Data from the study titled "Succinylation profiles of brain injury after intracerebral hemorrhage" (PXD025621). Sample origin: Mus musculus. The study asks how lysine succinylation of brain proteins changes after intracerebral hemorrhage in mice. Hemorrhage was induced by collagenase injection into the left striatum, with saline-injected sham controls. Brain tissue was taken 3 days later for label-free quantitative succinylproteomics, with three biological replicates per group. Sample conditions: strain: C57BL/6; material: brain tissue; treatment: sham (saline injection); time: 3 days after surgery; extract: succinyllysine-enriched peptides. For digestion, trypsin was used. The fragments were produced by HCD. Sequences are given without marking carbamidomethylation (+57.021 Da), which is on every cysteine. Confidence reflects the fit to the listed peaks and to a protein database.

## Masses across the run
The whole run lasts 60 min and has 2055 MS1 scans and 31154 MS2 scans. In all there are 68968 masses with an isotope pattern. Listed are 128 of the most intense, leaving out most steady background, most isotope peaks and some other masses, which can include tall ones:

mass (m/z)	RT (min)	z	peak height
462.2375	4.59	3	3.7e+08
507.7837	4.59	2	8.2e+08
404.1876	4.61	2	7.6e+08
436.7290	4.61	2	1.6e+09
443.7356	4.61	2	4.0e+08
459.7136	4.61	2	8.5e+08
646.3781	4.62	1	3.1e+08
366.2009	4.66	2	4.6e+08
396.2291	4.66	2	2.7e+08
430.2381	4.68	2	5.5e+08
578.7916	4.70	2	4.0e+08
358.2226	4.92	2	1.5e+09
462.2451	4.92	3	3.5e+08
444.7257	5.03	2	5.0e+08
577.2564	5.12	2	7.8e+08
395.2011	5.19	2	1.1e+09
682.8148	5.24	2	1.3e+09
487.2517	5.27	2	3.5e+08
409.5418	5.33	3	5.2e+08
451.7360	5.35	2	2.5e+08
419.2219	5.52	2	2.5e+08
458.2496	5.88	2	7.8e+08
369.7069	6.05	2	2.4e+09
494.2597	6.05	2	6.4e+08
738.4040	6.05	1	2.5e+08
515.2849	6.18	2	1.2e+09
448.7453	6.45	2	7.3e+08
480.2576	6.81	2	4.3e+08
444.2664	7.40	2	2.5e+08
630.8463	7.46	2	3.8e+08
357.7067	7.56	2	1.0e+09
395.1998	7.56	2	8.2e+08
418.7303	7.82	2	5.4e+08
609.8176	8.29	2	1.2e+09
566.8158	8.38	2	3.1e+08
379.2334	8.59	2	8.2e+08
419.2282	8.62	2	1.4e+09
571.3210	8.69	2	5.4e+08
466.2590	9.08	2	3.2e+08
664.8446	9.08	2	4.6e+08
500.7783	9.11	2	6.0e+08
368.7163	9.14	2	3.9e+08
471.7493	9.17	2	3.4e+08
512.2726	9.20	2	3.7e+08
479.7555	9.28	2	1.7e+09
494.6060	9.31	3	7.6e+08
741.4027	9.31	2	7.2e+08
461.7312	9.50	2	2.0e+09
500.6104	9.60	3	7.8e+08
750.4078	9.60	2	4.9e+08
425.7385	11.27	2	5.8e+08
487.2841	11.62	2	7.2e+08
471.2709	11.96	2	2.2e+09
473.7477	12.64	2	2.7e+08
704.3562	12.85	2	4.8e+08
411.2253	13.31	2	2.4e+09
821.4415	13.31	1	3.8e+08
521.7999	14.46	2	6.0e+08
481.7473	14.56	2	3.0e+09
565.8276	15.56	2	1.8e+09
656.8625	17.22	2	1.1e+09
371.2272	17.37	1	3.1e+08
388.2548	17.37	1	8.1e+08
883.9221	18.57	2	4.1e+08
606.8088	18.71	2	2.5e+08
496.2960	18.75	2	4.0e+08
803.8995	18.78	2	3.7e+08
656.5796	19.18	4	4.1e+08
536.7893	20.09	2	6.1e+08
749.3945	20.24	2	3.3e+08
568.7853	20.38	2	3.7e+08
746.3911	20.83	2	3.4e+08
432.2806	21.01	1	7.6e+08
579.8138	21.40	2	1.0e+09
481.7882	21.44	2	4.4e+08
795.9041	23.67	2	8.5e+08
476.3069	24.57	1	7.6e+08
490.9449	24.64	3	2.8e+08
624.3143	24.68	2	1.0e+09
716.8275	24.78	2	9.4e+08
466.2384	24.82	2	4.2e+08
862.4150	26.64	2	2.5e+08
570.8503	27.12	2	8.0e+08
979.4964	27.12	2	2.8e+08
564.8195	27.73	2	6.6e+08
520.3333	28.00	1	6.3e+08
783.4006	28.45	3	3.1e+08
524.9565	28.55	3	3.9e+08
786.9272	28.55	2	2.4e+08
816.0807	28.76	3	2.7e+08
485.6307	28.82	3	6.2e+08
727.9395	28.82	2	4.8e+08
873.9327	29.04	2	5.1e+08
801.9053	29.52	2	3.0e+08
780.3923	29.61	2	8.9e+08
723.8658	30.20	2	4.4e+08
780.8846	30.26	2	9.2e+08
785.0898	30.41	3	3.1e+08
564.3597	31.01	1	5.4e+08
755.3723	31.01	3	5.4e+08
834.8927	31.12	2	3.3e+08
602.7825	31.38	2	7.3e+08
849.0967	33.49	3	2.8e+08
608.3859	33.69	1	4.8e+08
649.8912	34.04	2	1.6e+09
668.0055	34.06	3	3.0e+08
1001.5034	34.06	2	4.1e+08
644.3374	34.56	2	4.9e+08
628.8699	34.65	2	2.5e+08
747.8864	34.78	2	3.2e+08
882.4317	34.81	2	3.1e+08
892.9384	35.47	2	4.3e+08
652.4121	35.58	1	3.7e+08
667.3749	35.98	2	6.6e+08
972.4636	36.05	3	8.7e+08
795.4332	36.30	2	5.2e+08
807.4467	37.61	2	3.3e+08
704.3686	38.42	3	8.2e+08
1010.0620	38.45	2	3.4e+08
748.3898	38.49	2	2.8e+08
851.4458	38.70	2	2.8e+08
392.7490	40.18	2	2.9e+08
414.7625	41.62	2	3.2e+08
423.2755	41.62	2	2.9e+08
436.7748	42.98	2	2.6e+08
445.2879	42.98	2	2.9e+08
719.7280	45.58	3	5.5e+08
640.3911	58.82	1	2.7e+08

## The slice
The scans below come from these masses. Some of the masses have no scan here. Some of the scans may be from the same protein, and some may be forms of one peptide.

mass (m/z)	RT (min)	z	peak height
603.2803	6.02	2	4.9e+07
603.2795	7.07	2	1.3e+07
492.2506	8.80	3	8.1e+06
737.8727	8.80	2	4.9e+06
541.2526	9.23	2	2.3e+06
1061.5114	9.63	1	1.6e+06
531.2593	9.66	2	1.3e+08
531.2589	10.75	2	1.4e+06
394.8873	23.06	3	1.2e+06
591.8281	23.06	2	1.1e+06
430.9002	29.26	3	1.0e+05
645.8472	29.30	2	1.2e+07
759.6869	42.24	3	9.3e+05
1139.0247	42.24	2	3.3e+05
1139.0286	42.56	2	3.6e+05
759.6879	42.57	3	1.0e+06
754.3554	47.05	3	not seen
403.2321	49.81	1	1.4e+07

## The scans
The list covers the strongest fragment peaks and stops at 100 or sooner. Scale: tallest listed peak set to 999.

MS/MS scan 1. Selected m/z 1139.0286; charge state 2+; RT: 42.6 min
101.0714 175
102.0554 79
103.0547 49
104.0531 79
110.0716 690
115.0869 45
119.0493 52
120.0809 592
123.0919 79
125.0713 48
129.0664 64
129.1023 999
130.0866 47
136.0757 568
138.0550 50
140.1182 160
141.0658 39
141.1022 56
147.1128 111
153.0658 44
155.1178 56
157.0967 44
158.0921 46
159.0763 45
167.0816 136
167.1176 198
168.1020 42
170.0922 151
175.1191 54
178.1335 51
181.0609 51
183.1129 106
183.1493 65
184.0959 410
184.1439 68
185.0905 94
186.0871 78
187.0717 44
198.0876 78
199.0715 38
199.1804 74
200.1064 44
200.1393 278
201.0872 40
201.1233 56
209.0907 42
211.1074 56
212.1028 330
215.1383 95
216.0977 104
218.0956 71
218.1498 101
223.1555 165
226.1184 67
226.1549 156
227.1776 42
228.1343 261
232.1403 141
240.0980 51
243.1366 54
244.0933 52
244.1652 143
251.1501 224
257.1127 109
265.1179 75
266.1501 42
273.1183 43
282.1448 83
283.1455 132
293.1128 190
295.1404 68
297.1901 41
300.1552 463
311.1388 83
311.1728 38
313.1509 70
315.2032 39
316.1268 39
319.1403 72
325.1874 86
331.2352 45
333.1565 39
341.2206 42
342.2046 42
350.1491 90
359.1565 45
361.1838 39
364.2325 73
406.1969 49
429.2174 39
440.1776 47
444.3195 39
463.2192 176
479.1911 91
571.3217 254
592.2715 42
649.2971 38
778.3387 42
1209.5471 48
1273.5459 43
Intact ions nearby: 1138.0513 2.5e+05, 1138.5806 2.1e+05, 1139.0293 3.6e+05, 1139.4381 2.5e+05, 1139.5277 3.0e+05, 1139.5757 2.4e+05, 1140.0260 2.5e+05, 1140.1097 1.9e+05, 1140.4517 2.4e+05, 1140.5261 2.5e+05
Peak labels: y1 +K 147.1128 | y2 +A 218.1498 | y3 +I 331.2352 | y4 +L 444.3195 | y10 1273.5459 | b2 +AK(+100.02) 300.1552 | b3 +Y 463.2192 | b4 +W 649.2971 | b5 +E 778.3387 | y1-H2O 129.1023 | y1-NH3 130.0866 | y2-H2O 200.1393 | y2-NH3 201.1233 | y10-CH4SO 1209.5471 | b2-H2O 282.1448 | imm E 102.0554 | imm M 104.0531 | imm Y 136.0757
Candidate peptides:
1) AK(+100.02)YWELIYEDCM(+15.99)DLIAK (98%)

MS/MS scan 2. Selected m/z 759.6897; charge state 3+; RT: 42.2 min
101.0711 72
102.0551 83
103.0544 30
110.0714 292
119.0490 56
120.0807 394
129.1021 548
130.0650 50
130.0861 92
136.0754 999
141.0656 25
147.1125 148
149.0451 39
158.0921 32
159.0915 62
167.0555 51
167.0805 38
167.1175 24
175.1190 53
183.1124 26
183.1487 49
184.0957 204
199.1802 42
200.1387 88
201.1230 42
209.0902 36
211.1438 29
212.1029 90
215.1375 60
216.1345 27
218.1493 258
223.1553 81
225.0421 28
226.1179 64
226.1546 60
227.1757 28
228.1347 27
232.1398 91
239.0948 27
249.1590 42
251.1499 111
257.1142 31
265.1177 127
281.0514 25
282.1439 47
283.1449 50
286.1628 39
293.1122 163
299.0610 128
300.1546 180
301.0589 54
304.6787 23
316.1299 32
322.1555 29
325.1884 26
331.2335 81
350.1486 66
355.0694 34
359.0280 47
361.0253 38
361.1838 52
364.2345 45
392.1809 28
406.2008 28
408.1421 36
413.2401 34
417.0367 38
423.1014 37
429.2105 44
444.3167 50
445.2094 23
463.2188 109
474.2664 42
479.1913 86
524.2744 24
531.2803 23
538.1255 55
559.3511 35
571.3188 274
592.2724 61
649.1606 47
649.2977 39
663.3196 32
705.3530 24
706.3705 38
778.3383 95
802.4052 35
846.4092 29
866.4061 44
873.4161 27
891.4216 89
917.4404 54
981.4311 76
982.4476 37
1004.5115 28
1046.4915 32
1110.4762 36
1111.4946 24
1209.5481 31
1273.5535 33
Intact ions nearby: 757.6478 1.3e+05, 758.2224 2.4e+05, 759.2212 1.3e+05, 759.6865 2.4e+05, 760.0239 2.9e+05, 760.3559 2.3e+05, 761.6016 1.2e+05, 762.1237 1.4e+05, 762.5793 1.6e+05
The same neutral mass as scan 1, in a different charge state and at about the same time. Shared peaks include scan 1's b3, b4, b5, y1, y2, y3, y4 and y10.
Peak labels: y1 +K 147.1125 | y2 +A 218.1493 | y3 +I 331.2335 | y4 +L 444.3167 | y6 +M(+15.99)D 706.3705 | y7 +C 866.4061 | y8 +D 981.4311 | y9 +E 1110.4762 | y10 +Y 1273.5535 | b2 +AK(+100.02) 300.1546 | b3 +Y 463.2188 | b4 +W 649.2977 | b5 +E 778.3383 | b6 +L 891.4216 | b7 +I 1004.5115 | y1-H2O 129.1021 | y1-NH3 130.0861 | y2-H2O 200.1387 | y2-NH3 201.1230 | y7-CH4SO 802.4052 | y8-CH4SO 917.4404 | y10-CH4SO 1209.5481 | b2-H2O 282.1439 | b3-H2O 445.2094 | b6-H2O 873.4161 | int(YED) 408.1421 | int(DLIA) 413.2401 | int(DCM(+15.99)) 423.1014 | int(WEL) 429.2105 | int(YWE) 479.1913 | int(DCM(+15.99)D) 538.1255 | int(YWEL) 592.2724 | imm E 102.0551 | imm Y 136.0754 | imm W 159.0915
Candidate peptides:
1) AK(+100.02)YWELIYEDCM(+15.99)DLIAK (99%)

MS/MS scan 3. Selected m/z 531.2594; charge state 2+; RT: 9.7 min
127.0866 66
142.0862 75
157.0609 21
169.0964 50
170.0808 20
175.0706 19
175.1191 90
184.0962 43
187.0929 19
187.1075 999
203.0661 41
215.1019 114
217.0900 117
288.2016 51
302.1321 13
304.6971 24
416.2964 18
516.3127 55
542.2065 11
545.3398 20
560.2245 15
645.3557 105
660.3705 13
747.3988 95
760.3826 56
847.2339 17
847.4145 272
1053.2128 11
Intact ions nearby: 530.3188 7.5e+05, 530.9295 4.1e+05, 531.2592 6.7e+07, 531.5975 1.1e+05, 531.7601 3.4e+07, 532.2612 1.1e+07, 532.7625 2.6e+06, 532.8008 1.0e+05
Peak labels: y1 +R 175.1191 | y2 +L 288.2016 | y3 +K(+100.02) 516.3127 | y4 +E 645.3557 | y5 +D 760.3826 | y6 +S 847.4145 | b2 +DV 215.1019 | b3 +S 302.1321 | a2 187.1075 | int(SD-CO) 175.0706 | int(SD) 203.0661
Candidate peptides:
1) DVSDEK(+100.02)LR (99%)

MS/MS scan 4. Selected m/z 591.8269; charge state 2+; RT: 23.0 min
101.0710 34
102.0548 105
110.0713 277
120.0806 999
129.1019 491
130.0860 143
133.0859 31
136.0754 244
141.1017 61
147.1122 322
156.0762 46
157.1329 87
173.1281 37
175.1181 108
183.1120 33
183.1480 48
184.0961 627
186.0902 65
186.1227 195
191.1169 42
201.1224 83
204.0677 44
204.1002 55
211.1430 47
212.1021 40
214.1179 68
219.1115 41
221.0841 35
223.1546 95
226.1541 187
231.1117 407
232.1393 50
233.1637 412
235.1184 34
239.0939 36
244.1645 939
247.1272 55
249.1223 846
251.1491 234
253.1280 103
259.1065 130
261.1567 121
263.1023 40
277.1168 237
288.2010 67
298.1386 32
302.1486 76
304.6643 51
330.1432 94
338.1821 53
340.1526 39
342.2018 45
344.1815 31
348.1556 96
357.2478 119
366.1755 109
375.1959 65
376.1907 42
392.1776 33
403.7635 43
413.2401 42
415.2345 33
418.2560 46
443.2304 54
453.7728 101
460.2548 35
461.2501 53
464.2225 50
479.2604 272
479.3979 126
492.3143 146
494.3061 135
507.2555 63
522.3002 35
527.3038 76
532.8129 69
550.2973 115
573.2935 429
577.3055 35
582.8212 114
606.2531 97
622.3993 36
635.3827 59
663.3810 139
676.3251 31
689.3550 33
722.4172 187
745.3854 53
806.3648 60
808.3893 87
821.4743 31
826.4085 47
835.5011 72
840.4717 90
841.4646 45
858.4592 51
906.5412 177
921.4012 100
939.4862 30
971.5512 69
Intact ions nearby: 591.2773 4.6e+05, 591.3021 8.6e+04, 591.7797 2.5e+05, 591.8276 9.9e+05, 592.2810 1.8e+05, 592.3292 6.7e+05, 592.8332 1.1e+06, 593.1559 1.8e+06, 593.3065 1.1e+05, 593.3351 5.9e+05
Peak labels: y1 +K 147.1122 | y2 +P 244.1645 | y3 +L 357.2478 | y4 +H 494.3061 | y5 +K(+100.02) 722.4172 | y6 +L 835.5011 | y6(2+) 418.2560 | y7 +A 906.5412 | y7(2+) 453.7728 | y8(2+) +F 527.3038 | b2 +EF 277.1168 | b3 +A 348.1556 | b5 +LK(+100.02) 689.3550 | b6 +H 826.4085 | b7 +L 939.4862 | y1-H2O 129.1019 | y1-NH3 130.0860 | y2-H2O 226.1541 | b2-H2O 259.1065 | b3-H2O 330.1432 | b4-H2O 443.2304 | b6-H2O 808.3893 | b7-H2O(2+) 461.2501 | a1 102.0548 | a2 249.1223 | precursor-H2O(2+) 582.8212 | int(LP-CO) 183.1480 | int(FA-CO) 191.1169 | int(LP) 211.1430 | int(FA) 219.1115 | int(HL-CO) 223.1546 | int(HL) 251.1491 | int(K(+100.02)H-CO) 338.1821 | int(LK(+100.02)) 342.2018 | int(K(+100.02)H) 366.1755 | int(ALK(+100.02)) 413.2401 | int(LK(+100.02)H) 479.2604 | int(ALK(+100.02)H) 550.2973 | imm H 110.0713 | imm F 120.0806
Candidate peptides:
1) EFALK(+100.02)HLPK (99%)

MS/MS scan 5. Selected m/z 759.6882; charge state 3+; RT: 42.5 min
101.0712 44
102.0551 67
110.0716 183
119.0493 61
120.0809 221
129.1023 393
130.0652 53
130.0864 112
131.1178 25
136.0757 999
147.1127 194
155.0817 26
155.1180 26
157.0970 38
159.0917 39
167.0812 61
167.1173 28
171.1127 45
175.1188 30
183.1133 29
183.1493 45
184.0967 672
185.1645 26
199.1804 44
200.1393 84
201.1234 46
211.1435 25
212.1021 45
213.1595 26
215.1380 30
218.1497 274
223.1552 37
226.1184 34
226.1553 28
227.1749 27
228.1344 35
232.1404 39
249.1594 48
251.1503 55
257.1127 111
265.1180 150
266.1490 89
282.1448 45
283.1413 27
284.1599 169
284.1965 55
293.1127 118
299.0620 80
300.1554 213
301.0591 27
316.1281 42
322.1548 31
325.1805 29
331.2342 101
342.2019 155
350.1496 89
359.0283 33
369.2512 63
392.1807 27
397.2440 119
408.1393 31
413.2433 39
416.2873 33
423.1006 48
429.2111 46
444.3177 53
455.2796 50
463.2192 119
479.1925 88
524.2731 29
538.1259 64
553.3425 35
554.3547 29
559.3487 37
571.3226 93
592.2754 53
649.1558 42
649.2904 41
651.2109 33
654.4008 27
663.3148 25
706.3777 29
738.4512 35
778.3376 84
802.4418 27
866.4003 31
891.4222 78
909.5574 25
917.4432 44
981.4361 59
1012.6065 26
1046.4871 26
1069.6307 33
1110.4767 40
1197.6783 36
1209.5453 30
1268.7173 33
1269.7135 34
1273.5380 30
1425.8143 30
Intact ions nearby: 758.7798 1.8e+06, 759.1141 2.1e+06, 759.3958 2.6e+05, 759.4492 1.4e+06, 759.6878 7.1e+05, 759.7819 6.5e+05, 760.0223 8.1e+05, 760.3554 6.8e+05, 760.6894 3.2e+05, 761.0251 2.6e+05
The same neutral mass as scan 1, in a different charge state and at about the same time. The peaks in common include scan 1's b3, b4, b5, y1, y2, y3, y4 and y10.
Peak labels: y1 +K 147.1127 | y2 +A 218.1497 | y3 +I 331.2342 | y4 +L 444.3177 | y5 +D 559.3487 | y6 +M(+15.99) 706.3777 | y7 +C 866.4003 | y8 +D 981.4361 | y9 +E 1110.4767 | y10 +Y 1273.5380 | b2 +AK(+100.02) 300.1554 | b3 +Y 463.2192 | b4 +W 649.2904 | b5 +E 778.3376 | b6 +L 891.4222 | y1-H2O 129.1023 | y1-NH3 130.0864 | y2-H2O 200.1393 | y2-NH3 201.1234 | y8-CH4SO 917.4432 | y9-CH4SO 1046.4871 | y10-CH4SO 1209.5453 | b2-H2O 282.1448 | int(DLI) 342.2019 | int(YED) 408.1393 | int(DCM(+15.99)) 423.1006 | int(WEL) 429.2111 | int(YWE) 479.1925 | int(DCM(+15.99)D) 538.1259 | int(YWEL) 592.2754 | imm E 102.0551 | imm Y 136.0757 | imm W 159.0917
Candidate peptides:
1) AK(+100.02)YWELIYEDCM(+15.99)DLIAK (99%)

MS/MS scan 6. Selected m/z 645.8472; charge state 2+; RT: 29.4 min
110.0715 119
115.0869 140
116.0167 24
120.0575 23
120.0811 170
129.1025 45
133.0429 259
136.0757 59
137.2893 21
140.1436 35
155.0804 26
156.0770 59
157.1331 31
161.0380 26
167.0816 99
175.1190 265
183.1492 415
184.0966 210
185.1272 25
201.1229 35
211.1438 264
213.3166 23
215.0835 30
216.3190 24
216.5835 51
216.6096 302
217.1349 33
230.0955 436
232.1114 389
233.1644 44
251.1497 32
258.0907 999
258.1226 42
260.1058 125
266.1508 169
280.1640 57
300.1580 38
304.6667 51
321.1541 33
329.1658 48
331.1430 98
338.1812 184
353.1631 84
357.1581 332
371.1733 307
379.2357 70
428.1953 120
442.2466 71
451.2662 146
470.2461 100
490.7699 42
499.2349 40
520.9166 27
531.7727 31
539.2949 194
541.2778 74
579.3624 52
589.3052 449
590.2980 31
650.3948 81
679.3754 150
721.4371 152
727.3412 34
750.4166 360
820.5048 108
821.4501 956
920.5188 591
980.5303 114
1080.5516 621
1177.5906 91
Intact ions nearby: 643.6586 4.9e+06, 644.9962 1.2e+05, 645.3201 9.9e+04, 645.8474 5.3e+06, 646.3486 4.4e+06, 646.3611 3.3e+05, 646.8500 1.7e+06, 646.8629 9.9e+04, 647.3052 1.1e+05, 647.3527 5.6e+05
Peak labels: y1 +R 175.1190 | y2 +Y 338.1812 | y3 +I 451.2662 | y4 +K(+100.02) 679.3754 | y5 +A 750.4166 | y6 +A 821.4501 | y7 +V 920.5188 | y8 +C 1080.5516 | y9 +P 1177.5906 | y9(2+) 589.3052 | b2 +LP 211.1438 | b3 +C 371.1733 | b4 +V 470.2461 | b5 +A 541.2778 | y2-NH3 321.1541 | b3-H2O 353.1631 | a2 183.1492 | a4 442.2466 | int(PC-CO) 230.0955 | int(CV-CO) 232.1114 | int(PC) 258.0907 | int(CV) 260.1058 | int(CVA) 331.1430 | int(PCV) 357.1581 | int(PCVA) 428.1953 | int(PCVAA) 499.2349 | int(PCVAAK(+100.02)) 727.3412 | imm C(cam) 133.0429 | imm Y 136.0757
Candidate peptides:
1) LPCVAAK(+100.02)IYR (99%)

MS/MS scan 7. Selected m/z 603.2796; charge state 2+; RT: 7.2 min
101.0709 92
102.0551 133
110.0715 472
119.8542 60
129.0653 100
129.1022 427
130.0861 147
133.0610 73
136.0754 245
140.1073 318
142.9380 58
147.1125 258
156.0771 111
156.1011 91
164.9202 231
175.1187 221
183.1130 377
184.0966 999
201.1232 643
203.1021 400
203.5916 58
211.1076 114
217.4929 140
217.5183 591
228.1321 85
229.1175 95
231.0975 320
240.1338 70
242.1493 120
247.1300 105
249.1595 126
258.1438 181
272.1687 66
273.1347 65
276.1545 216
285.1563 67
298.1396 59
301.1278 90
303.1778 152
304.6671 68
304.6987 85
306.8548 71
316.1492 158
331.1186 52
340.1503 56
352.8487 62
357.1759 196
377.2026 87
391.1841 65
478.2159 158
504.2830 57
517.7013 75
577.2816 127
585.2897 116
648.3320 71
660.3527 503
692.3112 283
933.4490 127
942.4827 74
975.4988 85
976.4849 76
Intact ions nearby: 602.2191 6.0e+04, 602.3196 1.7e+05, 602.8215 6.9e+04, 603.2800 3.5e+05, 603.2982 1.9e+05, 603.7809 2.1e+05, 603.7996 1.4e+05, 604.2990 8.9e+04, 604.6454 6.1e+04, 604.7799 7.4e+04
Peak labels: y1 +K 147.1125 | y2 +E 276.1545 | y3 +D 391.1841 | y4 +S 478.2159 | y5 +V 577.2816 | y6 +D 692.3112 | b2 +EV 229.1175 | y1-H2O 129.1022 | y1-NH3 130.0861 | b2-H2O 211.1076 | a1 102.0551 | a2 201.1232 | a3 258.1438
Candidate peptides:
1) EVGK(+100.02)DVSDEK (99%)

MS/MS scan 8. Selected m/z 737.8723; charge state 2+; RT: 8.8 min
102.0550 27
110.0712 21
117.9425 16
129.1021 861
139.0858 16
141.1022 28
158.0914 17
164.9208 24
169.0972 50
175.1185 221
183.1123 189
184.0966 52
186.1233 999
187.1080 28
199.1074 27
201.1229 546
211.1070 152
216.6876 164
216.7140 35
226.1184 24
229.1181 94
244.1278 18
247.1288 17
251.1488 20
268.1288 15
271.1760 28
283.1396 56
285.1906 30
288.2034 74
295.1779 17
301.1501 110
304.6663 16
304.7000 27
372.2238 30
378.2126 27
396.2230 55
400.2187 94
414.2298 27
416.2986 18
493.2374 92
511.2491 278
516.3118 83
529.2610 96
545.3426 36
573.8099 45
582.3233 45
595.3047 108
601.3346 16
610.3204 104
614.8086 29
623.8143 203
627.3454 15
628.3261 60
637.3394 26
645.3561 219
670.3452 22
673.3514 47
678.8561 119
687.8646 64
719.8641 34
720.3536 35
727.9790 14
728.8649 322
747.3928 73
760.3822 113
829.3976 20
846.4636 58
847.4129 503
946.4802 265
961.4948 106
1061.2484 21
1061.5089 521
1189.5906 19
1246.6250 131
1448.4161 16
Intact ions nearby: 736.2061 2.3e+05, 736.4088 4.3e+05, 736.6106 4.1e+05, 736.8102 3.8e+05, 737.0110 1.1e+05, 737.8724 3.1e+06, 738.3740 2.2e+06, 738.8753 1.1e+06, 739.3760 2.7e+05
Against scan 3, the neutral mass is about 413.23 Da heavier. The peaks in common include scan 3's y1, y2, y3, y4, y5 and y6. Moved by the same mass: that scan's b2 to 628.3261 (b6 here).
Peak labels: y1 +R 175.1185 | y2 +L 288.2034 | y3 +K(+100.02) 516.3118 | y4 +E 645.3561 | y5 +D 760.3822 | y6 +S 847.4129 | y7 +V 946.4802 | y8 +D 1061.5089 | y9 +K 1189.5906 | y9(2+) 595.3047 | y10 +G 1246.6250 | y10(2+) 623.8143 | y11(2+) +V 673.3514 | b2 +EV 229.1181 | b4 +GK 414.2298 | b5 +D 529.2610 | b6 +V 628.3261 | y1-NH3 158.0914 | y2-NH3 271.1760 | y4-H2O 627.3454 | y6-H2O 829.3976 | y10-H2O(2+) 614.8086 | b2-H2O 211.1070 | b3-H2O 268.1288 | b4-H2O 396.2230 | b5-H2O 511.2491 | b6-H2O 610.3204 | a1 102.0550 | a2 201.1229 | precursor-H2O(2+) 728.8649 | int(VS-H2O) 169.0972 | int(GK) 186.1233 | int(VS) 187.1080 | int(KD) 244.1278 | int(VGK) 285.1906 | int(GKD) 301.1501 | int(VGKD) 400.2187
Candidate peptides:
1) EVGKDVSDEK(+100.02)LR (99%)

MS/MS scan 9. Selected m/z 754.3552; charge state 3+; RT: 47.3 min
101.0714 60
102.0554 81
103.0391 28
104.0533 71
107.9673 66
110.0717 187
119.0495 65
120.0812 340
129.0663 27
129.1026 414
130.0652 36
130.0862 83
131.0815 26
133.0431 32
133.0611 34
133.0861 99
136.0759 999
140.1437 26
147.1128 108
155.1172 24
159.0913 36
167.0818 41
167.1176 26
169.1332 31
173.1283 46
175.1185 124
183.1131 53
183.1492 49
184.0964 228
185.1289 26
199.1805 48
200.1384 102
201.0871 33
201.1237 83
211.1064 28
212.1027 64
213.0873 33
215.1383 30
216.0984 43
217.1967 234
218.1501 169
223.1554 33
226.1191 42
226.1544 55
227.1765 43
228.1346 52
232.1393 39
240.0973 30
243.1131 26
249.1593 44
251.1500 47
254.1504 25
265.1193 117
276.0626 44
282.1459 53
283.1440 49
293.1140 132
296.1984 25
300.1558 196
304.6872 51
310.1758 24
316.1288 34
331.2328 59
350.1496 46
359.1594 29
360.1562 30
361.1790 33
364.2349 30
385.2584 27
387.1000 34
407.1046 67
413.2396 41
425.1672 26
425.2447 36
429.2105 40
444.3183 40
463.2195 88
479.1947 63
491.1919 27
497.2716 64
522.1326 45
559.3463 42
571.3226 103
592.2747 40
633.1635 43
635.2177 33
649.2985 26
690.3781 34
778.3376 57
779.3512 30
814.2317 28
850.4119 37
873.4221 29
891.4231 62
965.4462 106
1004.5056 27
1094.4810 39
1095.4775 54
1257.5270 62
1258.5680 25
Compared with scan 1, this peptide measures about 16.00 Da lighter. The peaks in common include that scan's b2, b3, b4, b5, y1, y2, y3 and y4.
Peak labels: y1 +K 147.1128 | y2 +A 218.1501 | y3 +I 331.2328 | y4 +L 444.3183 | y5 +D 559.3463 | y6 +M 690.3781 | y7 +C 850.4119 | y8 +D 965.4462 | y9 +E 1094.4810 | b2 +AK(+100.02) 300.1558 | b3 +Y 463.2195 | b4 +W 649.2985 | b5 +E 778.3376 | b6 +L 891.4231 | b7 +I 1004.5056 | y1-H2O 129.1026 | y1-NH3 130.0862 | y2-H2O 200.1384 | y2-NH3 201.1237 | b2-H2O 282.1459 | b6-H2O 873.4221 | int(MDL) 360.1562 | int(DCM) 407.1046 | int(DLIA) 413.2396 | int(WEL) 429.2105 | int(YWE) 479.1947 | int(DCMD) 522.1326 | int(YWEL) 592.2747 | imm E 102.0554 | imm M 104.0533 | imm C(cam) 133.0431 | imm Y 136.0759 | imm W 159.0913
Candidate peptides:
1) AK(+100.02)YWELIYEDCMDLIAK (99%)

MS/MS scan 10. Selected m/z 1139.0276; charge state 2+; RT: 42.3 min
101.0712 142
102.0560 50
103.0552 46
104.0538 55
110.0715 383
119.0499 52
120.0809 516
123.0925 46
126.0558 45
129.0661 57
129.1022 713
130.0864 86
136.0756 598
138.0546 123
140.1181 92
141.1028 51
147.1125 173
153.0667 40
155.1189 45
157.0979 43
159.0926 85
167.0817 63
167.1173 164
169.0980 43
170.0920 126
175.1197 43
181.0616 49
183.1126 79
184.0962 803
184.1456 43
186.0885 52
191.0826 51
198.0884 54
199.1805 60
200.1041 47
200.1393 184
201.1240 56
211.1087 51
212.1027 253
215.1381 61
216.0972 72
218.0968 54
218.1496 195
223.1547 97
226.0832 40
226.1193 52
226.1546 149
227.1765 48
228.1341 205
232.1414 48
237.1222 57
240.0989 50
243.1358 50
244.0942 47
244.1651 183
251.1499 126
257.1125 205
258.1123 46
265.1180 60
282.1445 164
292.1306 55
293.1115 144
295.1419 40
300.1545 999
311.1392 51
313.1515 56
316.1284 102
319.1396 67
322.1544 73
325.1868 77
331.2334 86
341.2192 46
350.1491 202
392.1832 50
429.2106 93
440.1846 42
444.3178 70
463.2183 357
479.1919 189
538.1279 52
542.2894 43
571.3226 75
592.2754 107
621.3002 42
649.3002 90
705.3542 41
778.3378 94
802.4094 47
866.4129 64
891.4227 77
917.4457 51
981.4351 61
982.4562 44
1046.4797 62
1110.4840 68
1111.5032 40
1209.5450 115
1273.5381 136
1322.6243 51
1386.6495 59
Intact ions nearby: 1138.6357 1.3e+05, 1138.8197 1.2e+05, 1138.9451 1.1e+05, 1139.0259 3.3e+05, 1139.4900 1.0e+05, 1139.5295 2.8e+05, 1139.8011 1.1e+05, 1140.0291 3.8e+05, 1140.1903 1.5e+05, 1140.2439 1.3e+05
The same precursor as scan 1 and at about the same time. Recurring here: that scan's b3, b4, b5, y1, y2, y3, y4 and y10.
Peak labels: y1 +K 147.1125 | y2 +A 218.1496 | y3 +I 331.2334 | y4 +L 444.3178 | y7 +CM(+15.99)D 866.4129 | y8 +D 981.4351 | y9 +E 1110.4840 | y10 +Y 1273.5381 | b2 +AK(+100.02) 300.1545 | b3 +Y 463.2183 | b4 +W 649.3002 | b5 +E 778.3378 | b6 +L 891.4227 | y1-H2O 129.1022 | y1-NH3 130.0864 | y2-H2O 200.1393 | y2-NH3 201.1240 | y7-CH4SO 802.4094 | y9-CH4SO 1046.4797 | y10-CH4SO 1209.5450 | y11-CH4SO 1322.6243 | b2-H2O 282.1445 | a4 621.3002 | int(WEL) 429.2106 | int(YWE) 479.1919 | int(DCM(+15.99)D) 538.1279 | int(YWEL) 592.2754 | imm E 102.0560 | imm M 104.0538 | imm Y 136.0756 | imm W 159.0926
Candidate peptides:
1) AK(+100.02)YWELIYEDCM(+15.99)DLIAK (99%)

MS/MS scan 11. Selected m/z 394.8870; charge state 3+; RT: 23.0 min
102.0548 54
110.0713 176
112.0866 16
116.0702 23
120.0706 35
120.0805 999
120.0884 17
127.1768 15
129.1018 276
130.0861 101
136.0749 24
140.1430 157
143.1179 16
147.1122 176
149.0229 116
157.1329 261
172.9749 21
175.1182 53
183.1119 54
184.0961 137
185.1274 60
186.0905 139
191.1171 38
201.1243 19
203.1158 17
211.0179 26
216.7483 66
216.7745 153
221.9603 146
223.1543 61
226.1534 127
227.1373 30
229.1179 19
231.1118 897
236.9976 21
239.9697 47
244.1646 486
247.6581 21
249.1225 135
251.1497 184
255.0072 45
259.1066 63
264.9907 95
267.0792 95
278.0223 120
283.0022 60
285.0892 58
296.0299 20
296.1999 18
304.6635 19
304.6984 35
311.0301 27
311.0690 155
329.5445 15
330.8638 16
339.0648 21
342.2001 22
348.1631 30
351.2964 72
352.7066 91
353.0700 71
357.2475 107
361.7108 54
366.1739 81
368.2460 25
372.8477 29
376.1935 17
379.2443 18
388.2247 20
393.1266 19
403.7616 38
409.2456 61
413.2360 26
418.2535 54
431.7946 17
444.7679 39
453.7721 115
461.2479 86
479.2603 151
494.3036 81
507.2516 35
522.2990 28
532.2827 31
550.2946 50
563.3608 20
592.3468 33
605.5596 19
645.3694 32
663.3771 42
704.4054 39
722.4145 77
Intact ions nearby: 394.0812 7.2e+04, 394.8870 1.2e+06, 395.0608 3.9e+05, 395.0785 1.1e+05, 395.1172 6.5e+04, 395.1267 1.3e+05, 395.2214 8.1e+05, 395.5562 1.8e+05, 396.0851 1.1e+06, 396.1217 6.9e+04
The same neutral mass as scan 4, in a different charge state and at about the same time. Shared peaks include scan 4's y1, y2, y3, y4, y5, y6(2+) and y7(2+).
Peak labels: y1 +K 147.1122 | y2 +P 244.1646 | y3 +L 357.2475 | y4 +H 494.3036 | y4(2+) 247.6581 | y5 +K(+100.02) 722.4145 | y5(2+) 361.7108 | y6(2+) +L 418.2535 | y7(2+) +A 453.7721 | y1-H2O 129.1018 | y1-NH3 130.0861 | y2-H2O 226.1534 | y2-NH3 227.1373 | b2-H2O 259.1066 | a1 102.0548 | a2 249.1225 | int(ALK(+100.02)) 413.2360 | int(LK(+100.02)H) 479.2603 | int(ALK(+100.02)H) 550.2946 | int(LK(+100.02)HL) 592.3468 | imm H 110.0713 | imm F 120.0805
Candidate peptides:
1) EFALK(+100.02)HLPK (99%)

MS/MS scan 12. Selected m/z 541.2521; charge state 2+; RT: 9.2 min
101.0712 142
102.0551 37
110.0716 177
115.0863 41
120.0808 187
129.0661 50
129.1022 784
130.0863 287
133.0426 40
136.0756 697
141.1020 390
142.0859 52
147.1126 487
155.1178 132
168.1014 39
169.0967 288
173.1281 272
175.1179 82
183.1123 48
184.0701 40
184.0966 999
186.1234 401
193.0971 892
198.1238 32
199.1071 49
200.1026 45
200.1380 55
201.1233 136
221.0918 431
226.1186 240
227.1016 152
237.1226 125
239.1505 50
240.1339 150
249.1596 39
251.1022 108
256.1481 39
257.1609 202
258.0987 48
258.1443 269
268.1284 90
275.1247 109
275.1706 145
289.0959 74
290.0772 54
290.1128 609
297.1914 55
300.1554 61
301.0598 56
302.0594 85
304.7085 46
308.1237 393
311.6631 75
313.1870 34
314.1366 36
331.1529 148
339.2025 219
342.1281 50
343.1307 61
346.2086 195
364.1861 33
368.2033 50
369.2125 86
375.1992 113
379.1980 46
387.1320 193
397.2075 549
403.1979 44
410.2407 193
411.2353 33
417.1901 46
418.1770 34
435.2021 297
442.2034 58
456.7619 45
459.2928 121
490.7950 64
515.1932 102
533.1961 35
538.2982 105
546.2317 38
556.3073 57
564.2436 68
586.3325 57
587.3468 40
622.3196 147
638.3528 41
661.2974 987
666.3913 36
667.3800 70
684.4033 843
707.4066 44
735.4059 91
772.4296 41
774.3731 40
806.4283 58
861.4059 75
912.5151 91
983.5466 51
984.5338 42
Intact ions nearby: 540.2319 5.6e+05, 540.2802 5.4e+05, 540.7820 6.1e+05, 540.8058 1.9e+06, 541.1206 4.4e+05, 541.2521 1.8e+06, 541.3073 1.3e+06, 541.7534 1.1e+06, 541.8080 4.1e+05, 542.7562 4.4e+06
Peak labels: y1 +K 147.1126 | y2 +Q 275.1706 | y3 +C 435.2021 | y4 +E 564.2436 | y5 +P 661.2974 | y5(2+) 331.1529 | y6 +I 774.3731 | y7 +S 861.4059 | b2 +GY 221.0918 | b3 +S 308.1237 | y1-H2O 129.1022 | y1-NH3 130.0863 | y2-H2O 257.1609 | y2-NH3 258.1443 | y3-H2O 417.1901 | y3-NH3 418.1770 | y4-H2O 546.2317 | b3-H2O 290.1128 | b4-H2O 403.1979 | a2 193.0971 | int(YSI) 364.1861 | int(PEC) 387.1320 | int(PECQ) 515.1932 | imm Q 101.0712 | imm E 102.0551 | imm C(cam) 133.0426 | imm Y 136.0756
Candidate peptides:
1) GYSIPECQK (99%)

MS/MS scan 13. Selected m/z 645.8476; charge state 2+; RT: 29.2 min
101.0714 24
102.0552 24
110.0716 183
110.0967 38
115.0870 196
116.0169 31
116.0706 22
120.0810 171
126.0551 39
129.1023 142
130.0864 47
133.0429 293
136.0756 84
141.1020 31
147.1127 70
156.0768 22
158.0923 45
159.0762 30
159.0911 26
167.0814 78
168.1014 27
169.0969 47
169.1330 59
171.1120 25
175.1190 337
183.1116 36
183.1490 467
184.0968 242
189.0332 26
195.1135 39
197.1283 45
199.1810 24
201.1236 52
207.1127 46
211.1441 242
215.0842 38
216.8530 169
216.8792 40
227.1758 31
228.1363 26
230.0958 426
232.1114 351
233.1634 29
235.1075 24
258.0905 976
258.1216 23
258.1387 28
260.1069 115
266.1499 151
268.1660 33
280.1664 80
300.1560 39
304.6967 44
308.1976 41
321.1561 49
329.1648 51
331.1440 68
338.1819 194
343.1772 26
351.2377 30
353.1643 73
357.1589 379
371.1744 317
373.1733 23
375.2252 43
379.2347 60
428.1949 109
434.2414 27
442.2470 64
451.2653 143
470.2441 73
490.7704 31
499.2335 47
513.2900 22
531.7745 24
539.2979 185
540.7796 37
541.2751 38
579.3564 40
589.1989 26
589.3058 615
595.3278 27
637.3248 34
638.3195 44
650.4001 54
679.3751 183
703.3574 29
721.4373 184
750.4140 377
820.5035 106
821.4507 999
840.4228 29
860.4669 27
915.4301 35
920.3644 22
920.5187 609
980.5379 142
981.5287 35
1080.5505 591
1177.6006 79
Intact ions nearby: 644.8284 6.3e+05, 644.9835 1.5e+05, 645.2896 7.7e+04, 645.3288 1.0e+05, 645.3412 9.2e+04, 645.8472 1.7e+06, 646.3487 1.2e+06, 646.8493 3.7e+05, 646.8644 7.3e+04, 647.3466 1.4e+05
The same precursor as scan 6 and at about the same time. Shared peaks include that scan's y3, y4, y5, y6, y7, y8, y9 and y9(2+).
Peak labels: y1 +R 175.1190 | y2 +Y 338.1819 | y3 +I 451.2653 | y4 +K(+100.02) 679.3751 | y5 +A 750.4140 | y6 +A 821.4507 | y7 +V 920.5187 | y8 +C 1080.5505 | y8(2+) 540.7796 | y9 +P 1177.6006 | y9(2+) 589.3058 | b2 +LP 211.1441 | b3 +C 371.1744 | b4 +V 470.2441 | b5 +A 541.2751 | b7 +AK(+100.02) 840.4228 | y1-NH3 158.0923 | y2-NH3 321.1561 | y3-NH3 434.2414 | b3-H2O 353.1643 | a2 183.1490 | a3 343.1772 | a4 442.2470 | int(VA) 171.1120 | int(PC-CO) 230.0958 | int(CV-CO) 232.1114 | int(PC) 258.0905 | int(CV) 260.1069 | int(AK(+100.02)) 300.1560 | int(CVA) 331.1440 | int(PCV) 357.1589 | int(PCVA) 428.1949 | int(PCVAA) 499.2335 | imm C(cam) 133.0429 | imm Y 136.0756
Candidate peptides:
1) LPCVAAK(+100.02)IYR (99%)

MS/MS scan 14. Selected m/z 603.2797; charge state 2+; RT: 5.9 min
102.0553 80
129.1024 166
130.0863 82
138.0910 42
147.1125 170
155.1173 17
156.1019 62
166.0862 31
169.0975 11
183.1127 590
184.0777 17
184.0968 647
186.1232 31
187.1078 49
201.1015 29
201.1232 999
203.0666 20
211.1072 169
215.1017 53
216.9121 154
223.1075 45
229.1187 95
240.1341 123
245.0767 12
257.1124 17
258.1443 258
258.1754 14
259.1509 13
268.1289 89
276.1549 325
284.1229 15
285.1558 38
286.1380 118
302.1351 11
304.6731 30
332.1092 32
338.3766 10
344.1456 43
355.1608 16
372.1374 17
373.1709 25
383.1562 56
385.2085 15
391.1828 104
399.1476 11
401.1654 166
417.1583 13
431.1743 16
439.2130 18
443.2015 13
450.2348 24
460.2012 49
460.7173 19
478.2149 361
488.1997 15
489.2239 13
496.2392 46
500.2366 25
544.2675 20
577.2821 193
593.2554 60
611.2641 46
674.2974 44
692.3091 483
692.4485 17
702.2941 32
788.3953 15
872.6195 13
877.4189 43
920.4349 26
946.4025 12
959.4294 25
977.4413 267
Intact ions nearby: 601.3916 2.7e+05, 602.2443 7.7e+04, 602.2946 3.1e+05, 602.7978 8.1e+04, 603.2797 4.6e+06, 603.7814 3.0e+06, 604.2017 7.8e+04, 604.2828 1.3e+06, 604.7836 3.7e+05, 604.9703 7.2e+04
Same precursor as scan 7. The peaks in common include scan 7's b2, y1, y2, y3, y4, y5 and y6.
Peak labels: y1 +K 147.1125 | y2 +E 276.1549 | y3 +D 391.1828 | y4 +S 478.2149 | y5 +V 577.2821 | y6 +D 692.3091 | y7(2+) +K(+100.02) 460.7173 | y8 +G 977.4413 | y8(2+) 489.2239 | b2 +EV 229.1187 | b3 +G 286.1380 | y1-H2O 129.1024 | y1-NH3 130.0863 | y3-H2O 373.1709 | y4-H2O 460.2012 | y6-H2O 674.2974 | y8-H2O 959.4294 | b2-H2O 211.1072 | b3-H2O 268.1289 | b4-H2O 496.2392 | b5-H2O 611.2641 | a1 102.0553 | a2 201.1232 | a3 258.1443 | int(VS-H2O) 169.0975 | int(VS) 187.1078 | int(SD) 203.0666 | int(DV) 215.1017 | int(DE) 245.0767 | int(DVS-H2O) 284.1229 | int(DVS) 302.1351 | int(SDE) 332.1092 | int(K(+100.02)D) 344.1456 | int(VGK(+100.02)) 385.2085 | int(GK(+100.02)D) 401.1654 | int(DVSD) 417.1583 | int(VSDE) 431.1743 | int(VGK(+100.02)D) 500.2366
Candidate peptides:
1) EVGK(+100.02)DVSDEK (99%)

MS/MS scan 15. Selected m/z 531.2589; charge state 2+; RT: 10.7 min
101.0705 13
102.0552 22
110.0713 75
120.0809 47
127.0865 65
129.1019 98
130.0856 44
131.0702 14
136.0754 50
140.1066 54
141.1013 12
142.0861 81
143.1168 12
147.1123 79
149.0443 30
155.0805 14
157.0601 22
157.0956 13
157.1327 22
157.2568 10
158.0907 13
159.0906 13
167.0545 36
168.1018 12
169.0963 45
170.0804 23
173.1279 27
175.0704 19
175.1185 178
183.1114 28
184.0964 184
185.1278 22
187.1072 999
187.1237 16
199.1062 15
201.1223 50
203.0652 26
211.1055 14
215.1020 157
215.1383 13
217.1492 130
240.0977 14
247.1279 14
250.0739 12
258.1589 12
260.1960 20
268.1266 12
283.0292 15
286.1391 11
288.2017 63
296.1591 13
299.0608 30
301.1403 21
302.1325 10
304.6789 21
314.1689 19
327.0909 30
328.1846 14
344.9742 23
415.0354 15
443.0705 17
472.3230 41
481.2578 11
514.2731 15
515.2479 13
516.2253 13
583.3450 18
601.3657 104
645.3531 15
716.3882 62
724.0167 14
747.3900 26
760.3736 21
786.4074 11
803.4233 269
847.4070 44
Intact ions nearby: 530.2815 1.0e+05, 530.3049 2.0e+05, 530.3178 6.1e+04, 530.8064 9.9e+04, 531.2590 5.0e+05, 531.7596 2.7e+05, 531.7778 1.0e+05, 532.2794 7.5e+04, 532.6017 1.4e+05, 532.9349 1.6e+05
Same precursor as scan 3. The peaks in common include scan 3's b2, b3, y1, y2, y4, y5 and y6.
Peak labels: y1 +R 175.1185 | y2 +L 288.2017 | y4 +EK(+100.02) 645.3531 | y5 +D 760.3736 | y6 +S 847.4070 | b2 +DV 215.1020 | b3 +S 302.1325 | y1-NH3 158.0907 | a2 187.1072 | imm E 102.0552
Candidate peptides:
1) DVSDEK(+100.02)LR (95%)

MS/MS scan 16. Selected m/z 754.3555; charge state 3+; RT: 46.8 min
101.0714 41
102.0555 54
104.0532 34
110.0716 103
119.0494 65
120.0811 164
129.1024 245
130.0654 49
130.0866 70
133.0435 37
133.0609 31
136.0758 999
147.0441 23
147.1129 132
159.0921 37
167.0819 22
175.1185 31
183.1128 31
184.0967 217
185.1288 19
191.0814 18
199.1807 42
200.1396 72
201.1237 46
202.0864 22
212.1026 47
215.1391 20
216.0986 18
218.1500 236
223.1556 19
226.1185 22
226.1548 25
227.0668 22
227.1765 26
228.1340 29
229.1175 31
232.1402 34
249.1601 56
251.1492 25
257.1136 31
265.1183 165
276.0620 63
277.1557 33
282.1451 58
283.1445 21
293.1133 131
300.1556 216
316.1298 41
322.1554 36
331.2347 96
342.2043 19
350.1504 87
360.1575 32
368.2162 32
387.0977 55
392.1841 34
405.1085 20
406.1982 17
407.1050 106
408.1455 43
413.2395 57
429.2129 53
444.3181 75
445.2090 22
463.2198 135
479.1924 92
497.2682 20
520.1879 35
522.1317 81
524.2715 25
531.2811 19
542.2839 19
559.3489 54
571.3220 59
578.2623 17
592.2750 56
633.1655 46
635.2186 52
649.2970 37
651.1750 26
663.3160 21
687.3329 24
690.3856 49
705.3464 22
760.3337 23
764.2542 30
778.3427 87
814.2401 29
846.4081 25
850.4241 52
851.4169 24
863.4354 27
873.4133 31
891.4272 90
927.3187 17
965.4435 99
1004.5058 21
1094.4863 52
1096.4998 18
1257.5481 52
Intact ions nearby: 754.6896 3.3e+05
The same precursor as scan 9. The peaks in common include that scan's y2, y3, y4, y5, y6, y7, y8 and y9.
Peak labels: y1 +K 147.1129 | y2 +A 218.1500 | y3 +I 331.2347 | y4 +L 444.3181 | y5 +D 559.3489 | y6 +M 690.3856 | y7 +C 850.4241 | y8 +D 965.4435 | y9 +E 1094.4863 | y10 +Y 1257.5481 | b2 +AK(+100.02) 300.1556 | b3 +Y 463.2198 | b4 +W 649.2970 | b5 +E 778.3427 | b6 +L 891.4272 | b7 +I 1004.5058 | y1-H2O 129.1024 | y1-NH3 130.0866 | y2-H2O 200.1396 | y2-NH3 201.1237 | b2-H2O 282.1451 | b3-H2O 445.2090 | b5-H2O 760.3337 | b6-H2O 873.4133 | a6 863.4354 | int(IA) 185.1288 | int(LI-CO) 199.1807 | int(LI) 227.1765 | int(DL) 229.1175 | int(IY-CO) 249.1601 | int(YE-CO) 265.1183 | int(IY) 277.1557 | int(YE) 293.1133 | int(WE) 316.1298 | int(YW-CO) 322.1554 | int(DLI) 342.2043 | int(YW) 350.1504 | int(MDL) 360.1575 | int(EDC-H2O) 387.0977 | int(K(+100.02)Y) 392.1841 | int(EDC) 405.1085 | int(IYE) 406.1982 | int(DCM) 407.1050 | int(DLIA) 413.2395 | int(WEL) 429.2129 | int(YWE) 479.1924 | int(CMDL) 520.1879 | int(DCMD) 522.1317 | int(K(+100.02)YW) 578.2623 | int(YWEL) 592.2750 | imm E 102.0555 | imm M 104.0532 | imm C(cam) 133.0435 | imm Y 136.0758 | imm W 159.0921
Candidate peptides:
1) AK(+100.02)YWELIYEDCMDLIAK (99%)

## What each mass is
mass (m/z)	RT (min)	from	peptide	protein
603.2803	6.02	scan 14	EVGK(+100.02)DVSDEK	Cs
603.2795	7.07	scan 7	EVGK(+100.02)DVSDEK	Cs
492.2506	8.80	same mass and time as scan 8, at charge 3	EVGKDVSDEK(+100.02)LR	Cs
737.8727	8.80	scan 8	EVGKDVSDEK(+100.02)LR	Cs
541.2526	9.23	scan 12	GYSIPECQK	Cs
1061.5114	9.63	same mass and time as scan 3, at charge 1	DVSDEK(+100.02)LR	Cs
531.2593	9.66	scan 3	DVSDEK(+100.02)LR	Cs
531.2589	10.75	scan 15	DVSDEK(+100.02)LR	Cs
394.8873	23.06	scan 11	EFALK(+100.02)HLPK	Cs
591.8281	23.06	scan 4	EFALK(+100.02)HLPK	Cs
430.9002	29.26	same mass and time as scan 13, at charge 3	LPCVAAK(+100.02)IYR	Cs
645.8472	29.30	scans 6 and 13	LPCVAAK(+100.02)IYR	Cs
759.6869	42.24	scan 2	AK(+100.02)YWELIYEDCM(+15.99)DLIAK	Cs
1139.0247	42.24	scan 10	AK(+100.02)YWELIYEDCM(+15.99)DLIAK	Cs
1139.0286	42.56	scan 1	AK(+100.02)YWELIYEDCM(+15.99)DLIAK	Cs
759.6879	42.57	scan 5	AK(+100.02)YWELIYEDCM(+15.99)DLIAK	Cs
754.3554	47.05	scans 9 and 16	AK(+100.02)YWELIYEDCMDLIAK	Cs
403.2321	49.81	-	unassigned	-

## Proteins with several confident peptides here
- Scans 1, 2, 3, 4, 5, 6, 7, 8, 9, 10, 11, 12, 13, 14, 15 and 16: 7 peptides of Citrate synthase, mitochondrial (Cs, Q9CZU6). These scans cover residues 95-103, 192-218, 318-329 and 362-370 of its 464 residues.